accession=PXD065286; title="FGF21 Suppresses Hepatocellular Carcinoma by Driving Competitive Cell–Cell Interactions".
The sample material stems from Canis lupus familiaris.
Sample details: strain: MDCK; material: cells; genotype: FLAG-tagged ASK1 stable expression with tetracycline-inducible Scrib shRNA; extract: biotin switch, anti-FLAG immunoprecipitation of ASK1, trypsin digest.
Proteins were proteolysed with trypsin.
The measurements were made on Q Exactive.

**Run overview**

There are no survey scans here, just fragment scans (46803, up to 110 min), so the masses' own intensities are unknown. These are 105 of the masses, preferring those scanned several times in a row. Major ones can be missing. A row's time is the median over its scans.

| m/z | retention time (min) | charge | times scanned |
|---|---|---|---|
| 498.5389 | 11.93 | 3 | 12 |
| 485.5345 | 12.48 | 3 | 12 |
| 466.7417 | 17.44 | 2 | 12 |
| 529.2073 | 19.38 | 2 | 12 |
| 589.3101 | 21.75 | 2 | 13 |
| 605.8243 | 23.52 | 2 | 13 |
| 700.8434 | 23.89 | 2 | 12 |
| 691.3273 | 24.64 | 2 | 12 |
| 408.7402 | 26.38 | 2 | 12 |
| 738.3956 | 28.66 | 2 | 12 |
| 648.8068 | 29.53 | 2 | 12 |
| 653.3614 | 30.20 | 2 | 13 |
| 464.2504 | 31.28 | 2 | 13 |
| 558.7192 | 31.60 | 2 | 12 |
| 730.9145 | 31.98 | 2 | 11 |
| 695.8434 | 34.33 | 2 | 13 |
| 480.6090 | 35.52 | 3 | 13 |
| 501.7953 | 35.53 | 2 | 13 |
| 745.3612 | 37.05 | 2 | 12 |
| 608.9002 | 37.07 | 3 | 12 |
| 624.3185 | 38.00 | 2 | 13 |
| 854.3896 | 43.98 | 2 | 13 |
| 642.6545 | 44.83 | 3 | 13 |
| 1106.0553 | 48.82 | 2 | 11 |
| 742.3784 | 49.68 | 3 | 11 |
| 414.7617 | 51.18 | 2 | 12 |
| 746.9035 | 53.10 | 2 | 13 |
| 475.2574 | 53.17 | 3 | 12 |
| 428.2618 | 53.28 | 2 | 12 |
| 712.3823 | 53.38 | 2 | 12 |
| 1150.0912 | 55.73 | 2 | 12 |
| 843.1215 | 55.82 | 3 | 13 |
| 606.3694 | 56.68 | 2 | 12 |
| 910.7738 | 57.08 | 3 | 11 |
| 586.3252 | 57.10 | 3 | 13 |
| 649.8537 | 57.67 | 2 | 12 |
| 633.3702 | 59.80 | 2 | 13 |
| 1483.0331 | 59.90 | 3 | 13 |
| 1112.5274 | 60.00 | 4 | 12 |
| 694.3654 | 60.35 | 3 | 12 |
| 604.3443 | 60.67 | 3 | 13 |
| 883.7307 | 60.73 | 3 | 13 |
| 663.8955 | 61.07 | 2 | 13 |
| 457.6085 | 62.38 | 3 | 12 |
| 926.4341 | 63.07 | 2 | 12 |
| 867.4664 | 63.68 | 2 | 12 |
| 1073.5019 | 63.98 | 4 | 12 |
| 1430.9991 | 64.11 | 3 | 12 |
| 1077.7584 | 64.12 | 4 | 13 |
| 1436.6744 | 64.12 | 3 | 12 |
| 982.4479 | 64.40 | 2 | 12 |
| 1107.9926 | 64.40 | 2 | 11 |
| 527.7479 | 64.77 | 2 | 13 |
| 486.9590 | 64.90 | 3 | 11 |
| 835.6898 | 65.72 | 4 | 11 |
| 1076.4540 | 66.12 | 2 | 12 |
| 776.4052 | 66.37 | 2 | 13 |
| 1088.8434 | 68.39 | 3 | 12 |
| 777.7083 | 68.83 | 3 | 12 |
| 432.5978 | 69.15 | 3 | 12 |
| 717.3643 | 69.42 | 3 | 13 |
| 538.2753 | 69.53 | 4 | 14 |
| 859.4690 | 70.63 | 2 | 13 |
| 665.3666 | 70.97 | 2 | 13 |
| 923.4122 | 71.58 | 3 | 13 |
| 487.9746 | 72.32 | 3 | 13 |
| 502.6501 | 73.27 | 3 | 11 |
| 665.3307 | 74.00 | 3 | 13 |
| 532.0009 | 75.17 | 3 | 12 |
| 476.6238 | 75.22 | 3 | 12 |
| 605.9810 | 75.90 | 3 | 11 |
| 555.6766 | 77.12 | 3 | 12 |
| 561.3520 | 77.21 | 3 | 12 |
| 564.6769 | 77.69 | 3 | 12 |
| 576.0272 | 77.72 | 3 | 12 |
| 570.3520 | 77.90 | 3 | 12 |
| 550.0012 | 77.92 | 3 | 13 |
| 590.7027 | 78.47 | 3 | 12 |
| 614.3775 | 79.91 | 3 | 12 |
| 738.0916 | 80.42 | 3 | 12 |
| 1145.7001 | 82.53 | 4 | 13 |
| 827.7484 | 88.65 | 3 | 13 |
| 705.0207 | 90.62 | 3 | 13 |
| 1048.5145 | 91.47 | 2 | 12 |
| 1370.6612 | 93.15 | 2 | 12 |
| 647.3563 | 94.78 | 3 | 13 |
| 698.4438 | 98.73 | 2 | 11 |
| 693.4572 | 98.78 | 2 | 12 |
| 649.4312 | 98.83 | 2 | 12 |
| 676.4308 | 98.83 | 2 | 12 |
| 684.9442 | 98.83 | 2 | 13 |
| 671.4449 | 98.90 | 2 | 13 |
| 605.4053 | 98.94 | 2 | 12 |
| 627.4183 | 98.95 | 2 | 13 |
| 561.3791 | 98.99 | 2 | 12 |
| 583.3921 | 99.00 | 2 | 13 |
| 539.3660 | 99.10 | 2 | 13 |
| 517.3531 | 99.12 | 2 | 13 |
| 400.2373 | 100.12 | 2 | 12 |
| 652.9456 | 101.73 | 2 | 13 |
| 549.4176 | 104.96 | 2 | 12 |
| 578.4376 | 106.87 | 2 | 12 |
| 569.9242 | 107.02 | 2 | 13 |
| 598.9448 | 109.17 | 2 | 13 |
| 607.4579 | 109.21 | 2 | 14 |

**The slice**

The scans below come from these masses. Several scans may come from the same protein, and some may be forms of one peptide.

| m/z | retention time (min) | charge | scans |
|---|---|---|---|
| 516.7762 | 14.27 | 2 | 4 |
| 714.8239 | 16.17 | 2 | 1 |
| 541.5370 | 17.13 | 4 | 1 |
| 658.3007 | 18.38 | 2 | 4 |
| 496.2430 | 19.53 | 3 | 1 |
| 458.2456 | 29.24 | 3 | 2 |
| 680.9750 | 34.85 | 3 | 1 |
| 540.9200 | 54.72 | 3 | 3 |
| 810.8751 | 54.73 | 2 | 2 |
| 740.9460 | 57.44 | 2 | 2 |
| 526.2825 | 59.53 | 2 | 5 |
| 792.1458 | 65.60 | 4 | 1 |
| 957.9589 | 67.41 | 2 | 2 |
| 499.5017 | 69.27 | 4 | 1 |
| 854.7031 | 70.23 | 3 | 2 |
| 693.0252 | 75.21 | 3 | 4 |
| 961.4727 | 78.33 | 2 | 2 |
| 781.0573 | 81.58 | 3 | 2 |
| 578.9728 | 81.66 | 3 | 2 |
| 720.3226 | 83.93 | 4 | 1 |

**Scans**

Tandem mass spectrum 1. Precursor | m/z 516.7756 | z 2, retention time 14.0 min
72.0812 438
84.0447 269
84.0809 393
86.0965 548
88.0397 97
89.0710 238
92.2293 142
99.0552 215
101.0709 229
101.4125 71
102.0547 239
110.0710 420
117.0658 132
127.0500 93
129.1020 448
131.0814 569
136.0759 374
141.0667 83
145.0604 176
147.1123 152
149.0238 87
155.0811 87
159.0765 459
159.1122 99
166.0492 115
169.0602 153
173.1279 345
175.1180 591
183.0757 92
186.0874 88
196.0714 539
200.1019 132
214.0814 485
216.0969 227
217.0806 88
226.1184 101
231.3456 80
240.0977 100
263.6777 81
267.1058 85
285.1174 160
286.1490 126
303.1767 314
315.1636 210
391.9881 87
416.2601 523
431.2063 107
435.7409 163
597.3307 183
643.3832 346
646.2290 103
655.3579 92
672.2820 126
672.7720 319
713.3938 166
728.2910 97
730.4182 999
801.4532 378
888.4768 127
Proposed peptide: GSSASQVLQR (99%)
What each peak is:
* 72.0812 = Imm-V
* 84.0447 = Imm-Q-NH3
* 86.0965 = Imm-L/I
* 101.0709 = Imm-Q
* 117.0658 = a2
* 127.0500 = b2-H2O
* 131.0814 = int(SA-CO)
* 141.0667 = int(SA-H2O)
* 145.0604 = b2
* 159.0765 = int(SA)
* 175.1180 = y1
* 214.0814 = b3-H2O
* 216.0969 = int(SQ)
* 285.1174 = b4-H2O
* 286.1490 = y2-NH3
* 303.1767 = y2
* 315.1636 = int(SQV)
* 416.2601 = y3
* 435.7409 = y8-H2O++
* 643.3832 = y5
* 713.3938 = y6-NH3
* 730.4182 = y6
* 801.4532 = y7
* 888.4768 = y8

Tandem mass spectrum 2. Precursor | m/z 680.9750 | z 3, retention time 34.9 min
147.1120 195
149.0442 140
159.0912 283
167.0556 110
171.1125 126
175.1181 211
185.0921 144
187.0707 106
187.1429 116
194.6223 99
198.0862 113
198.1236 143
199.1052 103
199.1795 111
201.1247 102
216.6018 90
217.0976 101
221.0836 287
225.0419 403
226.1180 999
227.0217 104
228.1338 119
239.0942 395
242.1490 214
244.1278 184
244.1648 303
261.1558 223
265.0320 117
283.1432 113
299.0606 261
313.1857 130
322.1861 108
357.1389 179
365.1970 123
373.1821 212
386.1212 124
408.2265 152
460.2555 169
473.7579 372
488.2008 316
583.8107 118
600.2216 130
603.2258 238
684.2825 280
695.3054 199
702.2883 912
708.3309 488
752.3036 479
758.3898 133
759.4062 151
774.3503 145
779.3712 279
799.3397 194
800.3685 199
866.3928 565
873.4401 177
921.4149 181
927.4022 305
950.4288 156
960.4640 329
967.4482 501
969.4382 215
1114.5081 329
Proposed peptide: DKEDDVPQFTSAGENFNK (99%)
What each peak is:
* 147.1120 = y1
* 187.0707 = int(GE)
* 226.1180 = b2-H2O
* 244.1278 = b2
* 261.1558 = y2
* 408.2265 = y3
* 488.2008 = b4
* 603.2258 = b5
* 684.2825 = b6-H2O
* 702.2883 = b6
* 708.3309 = y6
* 779.3712 = y7
* 799.3397 = b7
* 866.3928 = y8
* 927.4022 = b8
* 950.4288 = y9-NH3
* 967.4482 = y9
* 1114.5081 = y10

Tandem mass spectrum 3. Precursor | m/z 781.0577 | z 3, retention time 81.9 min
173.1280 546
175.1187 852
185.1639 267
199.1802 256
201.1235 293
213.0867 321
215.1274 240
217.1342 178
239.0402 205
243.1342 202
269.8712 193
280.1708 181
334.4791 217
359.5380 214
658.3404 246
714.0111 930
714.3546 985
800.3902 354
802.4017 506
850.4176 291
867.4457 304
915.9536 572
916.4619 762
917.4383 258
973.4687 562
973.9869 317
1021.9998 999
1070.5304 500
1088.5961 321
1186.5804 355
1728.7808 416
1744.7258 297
Proposed peptide: not identified

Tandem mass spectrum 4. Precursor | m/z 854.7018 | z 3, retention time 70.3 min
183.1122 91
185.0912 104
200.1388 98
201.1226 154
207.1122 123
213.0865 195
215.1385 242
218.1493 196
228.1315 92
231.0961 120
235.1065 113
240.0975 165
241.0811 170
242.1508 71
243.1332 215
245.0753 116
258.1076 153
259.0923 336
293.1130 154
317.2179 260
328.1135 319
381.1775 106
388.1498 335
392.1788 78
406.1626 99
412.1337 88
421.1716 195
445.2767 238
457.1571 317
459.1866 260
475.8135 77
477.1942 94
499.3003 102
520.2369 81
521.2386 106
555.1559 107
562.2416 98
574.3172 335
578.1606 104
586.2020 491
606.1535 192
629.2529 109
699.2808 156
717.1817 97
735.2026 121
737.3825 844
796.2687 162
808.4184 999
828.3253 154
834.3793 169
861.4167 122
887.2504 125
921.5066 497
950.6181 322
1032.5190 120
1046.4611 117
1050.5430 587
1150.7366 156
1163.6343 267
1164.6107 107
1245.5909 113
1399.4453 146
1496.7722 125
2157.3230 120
Proposed peptide: EEFASTC[+45.9877]PDDEEIELAYEQVAK (90%)
What each peak is:
* 185.0912 = int(PD-CO)
* 200.1388 = y2-H2O
* 201.1226 = y2-NH3
* 207.1122 = int(AY-CO)
* 213.0865 = int(PD)
* 215.1385 = int(EI-CO)
* 218.1493 = y2
* 231.0961 = a2
* 235.1065 = int(AY)
* 240.0975 = int(EQ-H2O)
* 241.0811 = b2-H2O
* 243.1332 = int(EI)
* 245.0753 = int(DE)
* 258.1076 = int(EQ)
* 259.0923 = b2
* 293.1130 = int(YE)
* 317.2179 = y3
* 328.1135 = int(PDD)
* 388.1498 = b3-H2O
* 406.1626 = b3
* 421.1716 = int(YEQ)
* 445.2767 = y4
* 457.1571 = int(PDDE)
* 459.1866 = b4-H2O
* 477.1942 = b4
* 520.2369 = int(YEQV)
* 574.3172 = y5
* 586.2020 = int(PDDEE)
* 699.2808 = int(PDDEEI)
* 737.3825 = y6
* 796.2687 = b7-H2O
* 808.4184 = y7
* 921.5066 = y8
* 1050.5430 = y9
* 1163.6343 = y10
* 1399.4453 = b12

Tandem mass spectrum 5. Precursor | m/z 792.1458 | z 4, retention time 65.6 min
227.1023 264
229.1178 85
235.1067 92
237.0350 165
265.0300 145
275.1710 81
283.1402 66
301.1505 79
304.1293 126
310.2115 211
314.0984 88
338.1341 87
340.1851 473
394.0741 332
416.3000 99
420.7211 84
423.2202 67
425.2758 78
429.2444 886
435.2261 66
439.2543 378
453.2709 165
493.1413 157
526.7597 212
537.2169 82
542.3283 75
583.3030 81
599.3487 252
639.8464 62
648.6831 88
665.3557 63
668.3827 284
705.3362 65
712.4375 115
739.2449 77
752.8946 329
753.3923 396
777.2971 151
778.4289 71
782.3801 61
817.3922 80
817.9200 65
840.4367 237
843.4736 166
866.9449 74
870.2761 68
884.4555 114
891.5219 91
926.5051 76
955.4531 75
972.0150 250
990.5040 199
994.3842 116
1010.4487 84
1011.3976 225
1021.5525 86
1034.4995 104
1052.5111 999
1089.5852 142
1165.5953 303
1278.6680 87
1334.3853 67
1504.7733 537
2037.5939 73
Proposed peptide: YASIC[+45.9877]QQNGIVPIVEPEILPDGDHDLKR (90%)
What each peak is:
* 227.1023 = int(EP)
* 229.1178 = int(VE)
* 235.1067 = b2
* 304.1293 = b3-H2O
* 310.2115 = int(IVP)
* 340.1851 = int(PEI)
* 416.3000 = y3
* 420.7211 = y7++
* 435.2261 = b4
* 439.2543 = int(PIVE)
* 453.2709 = int(PEIL)
* 526.7597 = y9++
* 583.3030 = y10++
* 639.8464 = y11++
* 668.3827 = y5
* 752.8946 = y13++
* 753.3923 = y13++ M+1
* 840.4367 = y7
* 866.9449 = y15++
* 955.4531 = y8
* 972.0150 = y17++
* 994.3842 = b9-NH3
* 1011.3976 = b9
* 1021.5525 = y18++
* 1034.4995 = y9-H2O
* 1052.5111 = y9
* 1165.5953 = y10
* 1278.6680 = y11
* 1504.7733 = y13

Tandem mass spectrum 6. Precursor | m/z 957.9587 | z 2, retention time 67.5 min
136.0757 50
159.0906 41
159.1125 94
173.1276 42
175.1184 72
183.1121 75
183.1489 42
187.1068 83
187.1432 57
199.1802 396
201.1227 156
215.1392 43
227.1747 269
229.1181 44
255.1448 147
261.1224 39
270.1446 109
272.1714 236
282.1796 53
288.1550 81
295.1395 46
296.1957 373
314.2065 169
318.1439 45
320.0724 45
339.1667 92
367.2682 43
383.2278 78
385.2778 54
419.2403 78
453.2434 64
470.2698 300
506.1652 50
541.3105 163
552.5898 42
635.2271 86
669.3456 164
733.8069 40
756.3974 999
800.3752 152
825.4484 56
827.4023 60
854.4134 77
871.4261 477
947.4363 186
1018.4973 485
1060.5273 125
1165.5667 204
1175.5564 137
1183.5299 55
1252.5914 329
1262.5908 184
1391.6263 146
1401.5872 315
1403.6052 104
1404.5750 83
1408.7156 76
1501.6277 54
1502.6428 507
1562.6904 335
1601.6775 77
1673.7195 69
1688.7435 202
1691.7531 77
Proposed peptide: LISVSSEGHC[+45.9877]IIYYER (90%)
What each peak is:
* 136.0757 = Imm-Y
* 175.1184 = y1
* 199.1802 = a2
* 227.1747 = b2
* 296.1957 = b3-H2O
* 314.2065 = b3
* 1502.6428 = y12
* 1688.7435 = y14

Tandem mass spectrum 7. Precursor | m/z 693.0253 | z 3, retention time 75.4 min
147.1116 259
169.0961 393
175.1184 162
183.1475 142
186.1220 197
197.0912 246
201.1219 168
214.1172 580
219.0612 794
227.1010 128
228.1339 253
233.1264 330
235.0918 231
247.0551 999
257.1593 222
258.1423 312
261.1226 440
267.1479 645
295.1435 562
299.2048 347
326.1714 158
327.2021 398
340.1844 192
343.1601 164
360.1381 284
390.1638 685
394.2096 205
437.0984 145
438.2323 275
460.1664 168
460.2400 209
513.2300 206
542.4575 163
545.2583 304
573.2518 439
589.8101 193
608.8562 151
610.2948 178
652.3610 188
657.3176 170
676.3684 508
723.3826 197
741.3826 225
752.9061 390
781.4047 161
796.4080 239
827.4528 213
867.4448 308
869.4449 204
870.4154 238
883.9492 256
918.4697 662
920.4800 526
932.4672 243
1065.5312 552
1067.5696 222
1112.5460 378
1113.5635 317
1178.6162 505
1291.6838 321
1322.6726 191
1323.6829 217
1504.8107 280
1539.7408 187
Proposed peptide: VNPC[+45.9877]IGGVILFHETLYQK (90%)
What each peak is:
* 147.1116 = y1
* 186.1220 = a2
* 197.0912 = b2-NH3
* 214.1172 = b2
* 228.1339 = int(IGG)
* 257.1593 = y2-H2O
* 258.1423 = y2-NH3
* 327.2021 = int(IGGV)
* 360.1381 = int(PC[+45.9877]I)
* 438.2323 = y3
* 460.1664 = b4
* 545.2583 = a5
* 573.2518 = b5
* 589.8101 = y9++
* 652.3610 = y5
* 752.9061 = y13++
* 781.4047 = y6
* 883.9492 = y15++
* 918.4697 = y7
* 932.4672 = y16++
* 1065.5312 = y8
* 1178.6162 = y9
* 1291.6838 = y10
* 1504.8107 = y13

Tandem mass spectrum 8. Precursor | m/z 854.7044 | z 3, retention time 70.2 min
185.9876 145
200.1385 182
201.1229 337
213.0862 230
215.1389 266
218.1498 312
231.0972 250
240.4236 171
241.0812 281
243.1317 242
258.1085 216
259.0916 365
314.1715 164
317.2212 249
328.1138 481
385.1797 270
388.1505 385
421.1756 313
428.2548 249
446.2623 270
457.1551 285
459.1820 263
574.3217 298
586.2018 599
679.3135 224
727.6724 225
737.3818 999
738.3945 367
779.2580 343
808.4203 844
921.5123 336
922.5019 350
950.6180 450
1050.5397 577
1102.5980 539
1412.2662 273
The same precursor as scan 4 and at about the same time. Recurring here: that scan's b2, y2, y3, y5, y6, y7, y8 and y9.
Proposed peptide: EEFASTC[+45.9877]PDDEEIELAYEQVAK (90%)
What each peak is:
* 200.1385 = y2-H2O
* 201.1229 = y2-NH3
* 213.0862 = int(PD)
* 215.1389 = int(EI-CO)
* 218.1498 = y2
* 231.0972 = a2
* 241.0812 = b2-H2O
* 243.1317 = int(EI)
* 258.1085 = int(EQ)
* 259.0916 = b2
* 314.1715 = int(ELA)
* 317.2212 = y3
* 328.1138 = int(PDD)
* 388.1505 = b3-H2O
* 428.2548 = y4-NH3
* 457.1551 = int(PDDE)
* 459.1820 = b4-H2O
* 574.3217 = y5
* 586.2018 = int(PDDEE)
* 737.3818 = y6
* 808.4203 = y7
* 921.5123 = y8
* 1050.5397 = y9

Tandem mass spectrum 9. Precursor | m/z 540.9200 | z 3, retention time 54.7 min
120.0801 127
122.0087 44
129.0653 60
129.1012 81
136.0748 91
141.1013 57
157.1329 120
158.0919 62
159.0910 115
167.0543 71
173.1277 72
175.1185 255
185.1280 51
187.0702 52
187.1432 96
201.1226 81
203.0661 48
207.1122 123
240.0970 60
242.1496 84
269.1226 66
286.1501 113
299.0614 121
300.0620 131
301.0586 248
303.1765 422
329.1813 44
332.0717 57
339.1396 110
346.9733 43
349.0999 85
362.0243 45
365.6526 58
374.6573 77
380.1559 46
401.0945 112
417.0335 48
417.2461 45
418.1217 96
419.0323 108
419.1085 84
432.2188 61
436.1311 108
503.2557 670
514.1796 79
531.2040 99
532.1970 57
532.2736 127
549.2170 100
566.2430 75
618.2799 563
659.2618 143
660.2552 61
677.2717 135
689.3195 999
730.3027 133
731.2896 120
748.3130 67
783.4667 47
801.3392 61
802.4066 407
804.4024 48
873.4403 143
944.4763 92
Proposed peptide: QC[+45.9877]ASLQAAIADAEQR (90%)
What each peak is:
* 157.1329 = int(AI-CO)
* 158.0919 = y1-NH3
* 173.1277 = int(SL-CO)
* 175.1185 = y1
* 185.1280 = int(AI)
* 187.0702 = int(AD)
* 201.1226 = int(SL)
* 242.1496 = int(LQ)
* 286.1501 = y2-NH3
* 303.1765 = y2
* 329.1813 = int(SLQ)
* 332.0717 = b3-NH3
* 349.0999 = b3
* 418.1217 = b4-H2O
* 419.1085 = b4-NH3
* 432.2188 = y3
* 436.1311 = b4
* 503.2557 = y4
* 531.2040 = b5-H2O
* 549.2170 = b5
* 618.2799 = y5
* 659.2618 = b6-H2O
* 677.2717 = b6
* 689.3195 = y6
* 730.3027 = b7-H2O
* 731.2896 = b7-NH3
* 748.3130 = b7
* 801.3392 = b8-H2O
* 802.4066 = y7
* 873.4403 = y8
* 944.4763 = y9

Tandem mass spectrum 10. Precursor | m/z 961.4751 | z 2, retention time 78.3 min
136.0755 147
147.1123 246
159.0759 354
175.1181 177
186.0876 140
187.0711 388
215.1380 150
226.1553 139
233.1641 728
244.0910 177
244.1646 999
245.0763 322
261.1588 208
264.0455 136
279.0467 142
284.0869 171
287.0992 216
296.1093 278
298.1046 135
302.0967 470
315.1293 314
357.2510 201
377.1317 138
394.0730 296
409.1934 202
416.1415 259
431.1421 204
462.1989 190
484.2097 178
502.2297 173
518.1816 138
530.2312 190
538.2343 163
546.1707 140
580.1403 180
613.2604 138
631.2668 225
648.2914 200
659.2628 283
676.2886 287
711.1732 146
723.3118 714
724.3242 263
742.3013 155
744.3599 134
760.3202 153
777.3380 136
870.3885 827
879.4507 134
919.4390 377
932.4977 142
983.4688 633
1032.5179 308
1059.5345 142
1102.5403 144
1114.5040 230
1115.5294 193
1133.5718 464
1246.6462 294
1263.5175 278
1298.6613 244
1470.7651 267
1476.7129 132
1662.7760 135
Proposed peptide: FLDGNELTLADC[+45.9877]NLLPK (90%)
What each peak is:
* 147.1123 = y1
* 226.1553 = y2-H2O
* 233.1641 = a2
* 244.1646 = y2
* 261.1588 = b2
* 287.0992 = int(DGN)
* 357.2510 = y3
* 377.1317 = int(C[+45.9877]NL)
* 416.1415 = int(DGNE)
* 659.2628 = b6-NH3
* 676.2886 = b6
* 919.4390 = y8
* 1032.5179 = y9
* 1133.5718 = y10
* 1246.6462 = y11

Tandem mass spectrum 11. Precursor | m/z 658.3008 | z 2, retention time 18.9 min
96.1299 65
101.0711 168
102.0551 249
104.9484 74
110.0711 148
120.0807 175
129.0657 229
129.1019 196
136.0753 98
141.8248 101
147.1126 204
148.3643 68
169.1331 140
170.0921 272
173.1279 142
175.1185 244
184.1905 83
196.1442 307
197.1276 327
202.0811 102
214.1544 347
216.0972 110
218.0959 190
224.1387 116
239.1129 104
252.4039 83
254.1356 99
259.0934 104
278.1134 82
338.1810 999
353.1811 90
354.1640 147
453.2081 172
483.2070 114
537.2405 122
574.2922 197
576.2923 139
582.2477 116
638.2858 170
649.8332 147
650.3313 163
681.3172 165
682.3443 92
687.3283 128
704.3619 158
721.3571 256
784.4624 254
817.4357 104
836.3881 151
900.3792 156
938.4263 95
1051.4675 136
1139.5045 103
Proposed peptide: no reliable match

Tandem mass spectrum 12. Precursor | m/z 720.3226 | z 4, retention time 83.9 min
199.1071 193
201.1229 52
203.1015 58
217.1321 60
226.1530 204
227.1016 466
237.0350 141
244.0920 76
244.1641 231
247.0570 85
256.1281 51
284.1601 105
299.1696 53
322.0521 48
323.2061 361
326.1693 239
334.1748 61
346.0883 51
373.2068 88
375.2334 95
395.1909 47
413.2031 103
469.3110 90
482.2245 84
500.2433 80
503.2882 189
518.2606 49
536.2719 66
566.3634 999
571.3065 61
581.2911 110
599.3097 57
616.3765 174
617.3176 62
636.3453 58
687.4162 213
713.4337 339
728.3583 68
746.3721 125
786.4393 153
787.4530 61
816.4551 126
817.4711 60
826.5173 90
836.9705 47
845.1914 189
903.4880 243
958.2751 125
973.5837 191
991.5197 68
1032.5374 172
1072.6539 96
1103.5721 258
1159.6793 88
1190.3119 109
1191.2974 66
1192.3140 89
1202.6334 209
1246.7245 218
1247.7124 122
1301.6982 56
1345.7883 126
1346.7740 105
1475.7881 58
Proposed peptide: DC[+45.9877]GC[+45.9877]KPC[+45.9877]IC[+45.9877]TVPEVSSVFIFPPKPK (90%)
What each peak is:
* 226.1530 = y2-H2O
* 237.0350 = a2
* 244.1641 = y2
* 322.0521 = b3
* 323.2061 = int(PPK)
* 326.1693 = int(VPE)
* 334.1748 = int(SVF)
* 413.2031 = int(PEVS)
* 469.3110 = y4
* 566.3634 = y5
* 713.4337 = y6
* 728.3583 = y19+++
* 786.4393 = y14++
* 826.5173 = y7
* 845.1914 = b7
* 958.2751 = b8
* 973.5837 = y8
* 1072.6539 = y9
* 1159.6793 = y10
* 1190.3119 = b10-H2O
* 1191.2974 = b10-NH3
* 1246.7245 = y11
* 1345.7883 = y12
Likely co-fragmented peptide: TTVAYVINEASQGQLVVAESEALQSLR [z=4] - b2 203.1015, b4 373.2068, y3 375.2334, y4 503.2882, b5 536.2719, y5 616.3765, y6 687.4162, y7 816.4551, y8 903.4880, y10 1103.5721, y11 1202.6334, y12 1301.6982

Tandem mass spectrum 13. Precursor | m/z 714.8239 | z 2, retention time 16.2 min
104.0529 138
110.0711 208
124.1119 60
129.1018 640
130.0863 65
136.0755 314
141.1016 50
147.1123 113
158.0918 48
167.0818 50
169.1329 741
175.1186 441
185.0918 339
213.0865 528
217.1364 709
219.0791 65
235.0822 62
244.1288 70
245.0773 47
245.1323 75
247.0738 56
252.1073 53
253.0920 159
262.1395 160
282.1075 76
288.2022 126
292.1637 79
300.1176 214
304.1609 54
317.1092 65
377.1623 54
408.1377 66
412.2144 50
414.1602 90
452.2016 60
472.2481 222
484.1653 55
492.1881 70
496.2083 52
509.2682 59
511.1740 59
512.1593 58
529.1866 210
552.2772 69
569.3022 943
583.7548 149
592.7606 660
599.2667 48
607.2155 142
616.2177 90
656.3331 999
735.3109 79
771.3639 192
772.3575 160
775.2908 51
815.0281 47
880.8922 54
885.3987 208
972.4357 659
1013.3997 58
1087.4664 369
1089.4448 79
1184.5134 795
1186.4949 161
Proposed peptide: IMPDSNDSPPAER (99%)
What each peak is:
* 104.0529 = Imm-M
* 158.0918 = y1-NH3
* 167.0818 = int(SP-H2O)
* 175.1186 = y1
* 185.0918 = int(SP)
* 213.0865 = int(PD)
* 217.1364 = a2
* 245.1323 = b2
* 282.1075 = int(PDS-H2O)
* 300.1176 = int(PDS)
* 304.1609 = y2
* 317.1092 = int(DSN)
* 414.1602 = int(PDSN)
* 472.2481 = y4
* 529.1866 = int(PDSND)
* 552.2772 = y5-NH3
* 569.3022 = y5
* 583.7548 = y11-H2O++
* 592.7606 = y11++
* 616.2177 = int(PDSNDS)
* 656.3331 = y6
* 771.3639 = y7
* 885.3987 = y8
* 972.4357 = y9
* 1087.4664 = y10
* 1184.5134 = y11

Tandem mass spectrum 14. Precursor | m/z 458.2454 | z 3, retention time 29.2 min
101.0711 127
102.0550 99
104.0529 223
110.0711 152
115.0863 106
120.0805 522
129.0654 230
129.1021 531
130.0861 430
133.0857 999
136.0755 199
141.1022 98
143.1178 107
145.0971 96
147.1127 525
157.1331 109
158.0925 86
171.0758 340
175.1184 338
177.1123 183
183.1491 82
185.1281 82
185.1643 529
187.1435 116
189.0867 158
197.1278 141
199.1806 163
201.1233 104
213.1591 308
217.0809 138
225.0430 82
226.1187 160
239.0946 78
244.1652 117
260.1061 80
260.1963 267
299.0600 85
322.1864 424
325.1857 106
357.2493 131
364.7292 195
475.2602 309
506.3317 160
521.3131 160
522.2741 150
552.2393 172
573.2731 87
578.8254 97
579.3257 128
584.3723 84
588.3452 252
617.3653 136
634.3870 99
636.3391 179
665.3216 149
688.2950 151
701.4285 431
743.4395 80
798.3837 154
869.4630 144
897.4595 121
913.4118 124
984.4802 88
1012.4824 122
Proposed peptide: TDDGRPFPQVIK (99%)
What each peak is:
* 101.0711 = Imm-Q
* 120.0805 = Imm-F
* 129.1021 = y1-H2O
* 130.0861 = y1-NH3
* 147.1127 = y1
* 189.0867 = a2
* 217.0809 = b2
* 244.1652 = y4++
* 260.1963 = y2
* 325.1857 = int(PQV)
* 521.3131 = y9++
* 578.8254 = y10++
* 579.3257 = y10++ M+1
* 584.3723 = y5
* 636.3391 = y11++

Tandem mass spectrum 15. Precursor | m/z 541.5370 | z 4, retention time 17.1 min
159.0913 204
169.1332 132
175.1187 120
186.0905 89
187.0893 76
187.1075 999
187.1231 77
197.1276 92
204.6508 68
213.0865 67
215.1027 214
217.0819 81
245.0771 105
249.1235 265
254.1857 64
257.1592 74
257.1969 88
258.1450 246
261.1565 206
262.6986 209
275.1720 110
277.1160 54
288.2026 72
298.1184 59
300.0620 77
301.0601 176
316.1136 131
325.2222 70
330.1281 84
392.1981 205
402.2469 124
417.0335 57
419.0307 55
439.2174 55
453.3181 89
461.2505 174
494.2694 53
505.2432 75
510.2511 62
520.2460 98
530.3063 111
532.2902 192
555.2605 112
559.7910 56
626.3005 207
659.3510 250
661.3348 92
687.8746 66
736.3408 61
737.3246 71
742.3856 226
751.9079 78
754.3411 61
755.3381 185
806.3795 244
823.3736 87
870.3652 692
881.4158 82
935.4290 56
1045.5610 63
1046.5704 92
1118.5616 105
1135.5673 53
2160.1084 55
Proposed peptide: KKPVVSAQLHGGGDQEAWQK (90%)
What each peak is:
* 159.0913 = Imm-W
* 257.1592 = y2-H2O
* 257.1969 = b2
* 258.1450 = y2-NH3
* 275.1720 = y2
* 453.3181 = b4
* 461.2505 = y3
* 532.2902 = y4
* 661.3348 = y5
* 687.8746 = b14++
* 751.9079 = b15++
* 806.3795 = y15++

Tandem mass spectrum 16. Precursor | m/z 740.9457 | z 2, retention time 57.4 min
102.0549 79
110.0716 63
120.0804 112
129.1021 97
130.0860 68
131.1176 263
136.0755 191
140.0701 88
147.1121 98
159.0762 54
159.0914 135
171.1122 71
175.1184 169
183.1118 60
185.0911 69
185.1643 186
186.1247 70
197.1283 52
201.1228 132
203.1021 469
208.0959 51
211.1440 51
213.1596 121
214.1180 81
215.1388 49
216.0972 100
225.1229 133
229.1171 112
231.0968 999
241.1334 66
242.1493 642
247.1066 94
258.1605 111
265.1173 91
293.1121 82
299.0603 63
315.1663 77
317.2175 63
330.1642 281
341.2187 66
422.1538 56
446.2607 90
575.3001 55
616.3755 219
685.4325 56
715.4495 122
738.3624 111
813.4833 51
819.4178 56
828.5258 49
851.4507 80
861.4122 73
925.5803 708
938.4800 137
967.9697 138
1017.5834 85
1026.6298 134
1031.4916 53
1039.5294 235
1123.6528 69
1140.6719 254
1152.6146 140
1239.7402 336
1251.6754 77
Proposed peptide: unknown
Part of the spectrum fits: TEVLTSLYEEAVK [z=2] - y1 147.1121, b2 231.0968, y3 317.2175, b3 330.1642, y4 446.2607, y5 575.3001, y6 738.3624, y7 851.4507, y8 938.4800, y9 1039.5294, y10 1152.6146, y11 1251.6754

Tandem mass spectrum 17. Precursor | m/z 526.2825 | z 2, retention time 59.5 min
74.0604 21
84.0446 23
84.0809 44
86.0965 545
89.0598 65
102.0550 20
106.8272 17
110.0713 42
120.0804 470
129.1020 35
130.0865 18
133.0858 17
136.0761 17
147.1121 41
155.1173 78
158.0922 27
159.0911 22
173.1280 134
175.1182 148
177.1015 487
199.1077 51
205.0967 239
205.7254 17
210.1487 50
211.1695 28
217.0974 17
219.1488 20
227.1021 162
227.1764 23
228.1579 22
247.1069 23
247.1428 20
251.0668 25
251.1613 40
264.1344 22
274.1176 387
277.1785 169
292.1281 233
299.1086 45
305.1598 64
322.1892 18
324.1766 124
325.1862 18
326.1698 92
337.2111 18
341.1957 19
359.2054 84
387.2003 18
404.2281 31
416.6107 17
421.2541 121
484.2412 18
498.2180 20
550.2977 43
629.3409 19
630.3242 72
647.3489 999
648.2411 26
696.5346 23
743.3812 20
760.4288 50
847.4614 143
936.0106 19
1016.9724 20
Proposed peptide: GFSIPEVFR (99%)
What each peak is:
* 84.0446 = Imm-E-H2O
* 86.0965 = Imm-L/I
* 102.0550 = Imm-E
* 120.0804 = Imm-F
* 158.0922 = y1-NH3
* 175.1182 = y1
* 177.1015 = a2
* 199.1077 = int(PE-CO)
* 205.0967 = b2
* 219.1488 = int(VF-CO)
* 227.1021 = int(PE)
* 247.1428 = int(VF)
* 264.1344 = a3
* 274.1176 = b3-H2O
* 292.1281 = b3
* 305.1598 = y2-NH3
* 322.1892 = y2
* 324.1766 = y5++
* 326.1698 = int(PEV)
* 387.2003 = b4-H2O
* 404.2281 = y3-NH3
* 421.2541 = y3
* 550.2977 = y4
* 629.3409 = y5-H2O
* 630.3242 = y5-NH3
* 647.3489 = y5
* 760.4288 = y6
* 847.4614 = y7

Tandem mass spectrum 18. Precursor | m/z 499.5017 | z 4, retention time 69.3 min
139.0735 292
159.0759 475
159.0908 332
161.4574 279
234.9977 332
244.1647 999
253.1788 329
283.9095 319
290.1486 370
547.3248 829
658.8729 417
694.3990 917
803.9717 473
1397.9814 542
Proposed peptide: SAGAC[+45.9877]TAAAFLKEFVTHPK (60%); or other (40%)
What each peak is:
* 159.0759 = b2
* 244.1647 = y2
* 290.1486 = int(AAF)
* 658.8729 = y11++
* 694.3990 = y12++

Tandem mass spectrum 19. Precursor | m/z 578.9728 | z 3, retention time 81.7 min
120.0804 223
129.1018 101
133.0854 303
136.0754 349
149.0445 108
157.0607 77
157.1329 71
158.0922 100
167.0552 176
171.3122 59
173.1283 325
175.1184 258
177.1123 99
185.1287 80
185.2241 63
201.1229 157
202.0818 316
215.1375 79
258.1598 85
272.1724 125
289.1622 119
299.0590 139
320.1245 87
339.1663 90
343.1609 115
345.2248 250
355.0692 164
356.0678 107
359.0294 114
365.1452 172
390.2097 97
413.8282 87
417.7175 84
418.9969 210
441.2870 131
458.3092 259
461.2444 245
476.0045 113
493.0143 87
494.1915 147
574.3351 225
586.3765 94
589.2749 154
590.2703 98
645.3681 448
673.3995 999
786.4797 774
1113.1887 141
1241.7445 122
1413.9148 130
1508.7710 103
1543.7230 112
Proposed peptide: no reliable match

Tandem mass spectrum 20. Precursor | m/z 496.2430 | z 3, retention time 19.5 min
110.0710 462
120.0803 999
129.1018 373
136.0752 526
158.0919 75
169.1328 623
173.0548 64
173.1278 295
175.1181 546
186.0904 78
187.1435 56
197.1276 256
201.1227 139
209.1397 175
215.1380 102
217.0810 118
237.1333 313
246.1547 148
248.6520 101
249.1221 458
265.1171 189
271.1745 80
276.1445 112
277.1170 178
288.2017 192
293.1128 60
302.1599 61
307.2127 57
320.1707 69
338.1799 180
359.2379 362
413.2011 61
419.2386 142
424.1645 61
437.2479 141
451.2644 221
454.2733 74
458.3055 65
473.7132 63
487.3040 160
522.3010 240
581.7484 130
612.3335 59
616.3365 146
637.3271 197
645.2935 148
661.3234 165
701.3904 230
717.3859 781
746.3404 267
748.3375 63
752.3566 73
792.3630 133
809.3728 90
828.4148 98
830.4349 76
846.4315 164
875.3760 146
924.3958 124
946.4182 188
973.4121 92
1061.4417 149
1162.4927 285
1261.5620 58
Proposed peptide: KPVTDAETC[+45.9877]HLAR (40%); or other (60%)
What each peak is:
* 110.0710 = Imm-H
* 158.0919 = y1-NH3
* 175.1181 = y1
* 246.1547 = y2
* 248.6520 = y4++
* 307.2127 = b3-H2O
* 359.2379 = y3
* 413.2011 = b8-NH3++
* 473.7132 = y8++
* 581.7484 = y10++
* 612.3335 = b6
* 645.2935 = y5
* 746.3404 = y6
* 875.3760 = y7
* 946.4182 = y8
* 973.4121 = b9-H2O
* 1061.4417 = y9
* 1162.4927 = y10
* 1261.5620 = y11

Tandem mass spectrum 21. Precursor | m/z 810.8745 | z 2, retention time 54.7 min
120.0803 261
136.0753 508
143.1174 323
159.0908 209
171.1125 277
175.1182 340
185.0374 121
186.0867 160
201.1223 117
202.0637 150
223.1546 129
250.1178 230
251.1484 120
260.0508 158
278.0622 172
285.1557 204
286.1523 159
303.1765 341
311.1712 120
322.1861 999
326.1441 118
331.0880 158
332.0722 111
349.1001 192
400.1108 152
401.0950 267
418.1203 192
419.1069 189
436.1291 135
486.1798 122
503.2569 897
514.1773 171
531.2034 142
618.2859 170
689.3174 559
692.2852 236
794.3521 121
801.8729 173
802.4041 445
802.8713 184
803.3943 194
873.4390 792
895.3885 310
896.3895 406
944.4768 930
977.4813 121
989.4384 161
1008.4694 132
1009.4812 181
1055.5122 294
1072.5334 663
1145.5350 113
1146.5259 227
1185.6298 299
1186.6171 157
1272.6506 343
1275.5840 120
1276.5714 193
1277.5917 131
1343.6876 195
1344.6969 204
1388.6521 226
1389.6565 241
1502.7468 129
The same neutral mass as scan 9, at another charge and at about the same time. Shared peaks include scan 9's y1, y2, y4, y5, y6, y7, y8 and y9.
Proposed peptide: QC[+45.9877]ASLQAAIADAEQR (90%)
What each peak is:
* 175.1182 = y1
* 201.1223 = int(SL)
* 260.0508 = b2-H2O
* 278.0622 = b2
* 286.1523 = y2-NH3
* 303.1765 = y2
* 331.0880 = b3-H2O
* 332.0722 = b3-NH3
* 349.1001 = b3
* 418.1203 = b4-H2O
* 419.1069 = b4-NH3
* 436.1291 = b4
* 503.2569 = y4
* 531.2034 = b5-H2O
* 618.2859 = y5
* 689.3174 = y6
* 801.8729 = p-H2O++
* 802.4041 = y7
* 873.4390 = y8
* 944.4768 = y9
* 1055.5122 = y10-NH3
* 1072.5334 = y10
* 1185.6298 = y11
* 1272.6506 = y12
* 1343.6876 = y13
* 1344.6969 = y13 M+1

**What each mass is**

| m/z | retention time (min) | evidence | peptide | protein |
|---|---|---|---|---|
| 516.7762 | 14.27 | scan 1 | GSSASQVLQR | SLC25A3 |
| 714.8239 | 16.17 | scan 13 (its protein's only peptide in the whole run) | IMPDSNDSPPAER | SPIN1 (rests on one peptide) |
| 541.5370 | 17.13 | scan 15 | KKPVVSAQLHGGGDQEAWQK | LAP3 |
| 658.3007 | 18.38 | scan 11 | no label | - |
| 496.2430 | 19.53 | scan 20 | KPVTDAETC[+45.9877]HLAR (only a guess) | - |
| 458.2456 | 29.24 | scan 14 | TDDGRPFPQVIK | ALDOA |
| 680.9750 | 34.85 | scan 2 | DKEDDVPQFTSAGENFNK | LAP3 |
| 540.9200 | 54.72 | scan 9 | QC[+45.9877]ASLQAAIADAEQR | - |
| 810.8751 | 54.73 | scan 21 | QC[+45.9877]ASLQAAIADAEQR | - |
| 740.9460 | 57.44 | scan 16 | no label | - |
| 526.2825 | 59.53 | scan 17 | GFSIPEVFR | Chloride intracellular channel protein (A0A8C0M4F4) |
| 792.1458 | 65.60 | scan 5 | YASIC[+45.9877]QQNGIVPIVEPEILPDGDHDLKR | ALDOA |
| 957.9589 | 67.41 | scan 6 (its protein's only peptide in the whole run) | LISVSSEGHC[+45.9877]IIYYER | NBEA (rests on one peptide) |
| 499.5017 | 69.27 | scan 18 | SAGAC[+45.9877]TAAAFLKEFVTHPK (uncertain) | LAP3, if the peptide is right |
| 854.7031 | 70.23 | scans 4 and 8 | EEFASTC[+45.9877]PDDEEIELAYEQVAK | Chloride intracellular channel protein (A0A8C0M4F4) |
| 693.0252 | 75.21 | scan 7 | VNPC[+45.9877]IGGVILFHETLYQK | ALDOA |
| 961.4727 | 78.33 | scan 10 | FLDGNELTLADC[+45.9877]NLLPK | Chloride intracellular channel protein (A0A8C0M4F4) |
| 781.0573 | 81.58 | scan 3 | no label | - |
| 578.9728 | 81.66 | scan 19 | no label | - |
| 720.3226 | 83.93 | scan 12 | DC[+45.9877]GC[+45.9877]KPC[+45.9877]IC[+45.9877]TVPEVSSVFIFPPKPK | - |

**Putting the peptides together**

- Scans 2 and 15: 2 peptides of Cytosol aminopeptidase (LAP3, A0A8C0M6L4). These scans cover residues 44-61 and 169-188 of its 519 residues. Scan 18 may belong here too.
- Scans 4, 8, 10 and 17: 3 peptides of Chloride intracellular channel protein (LOC119870527, A0A8C0M4F4). These scans cover residues 167-183, 196-204 and 217-238 of its 241 residues.
- Scans 5, 7 and 14: 3 peptides of Fructose-bisphosphate aldolase (ALDOA, A0A8C0R9Z8). These scans cover residues 122-151 and 226-253 of its 416 residues.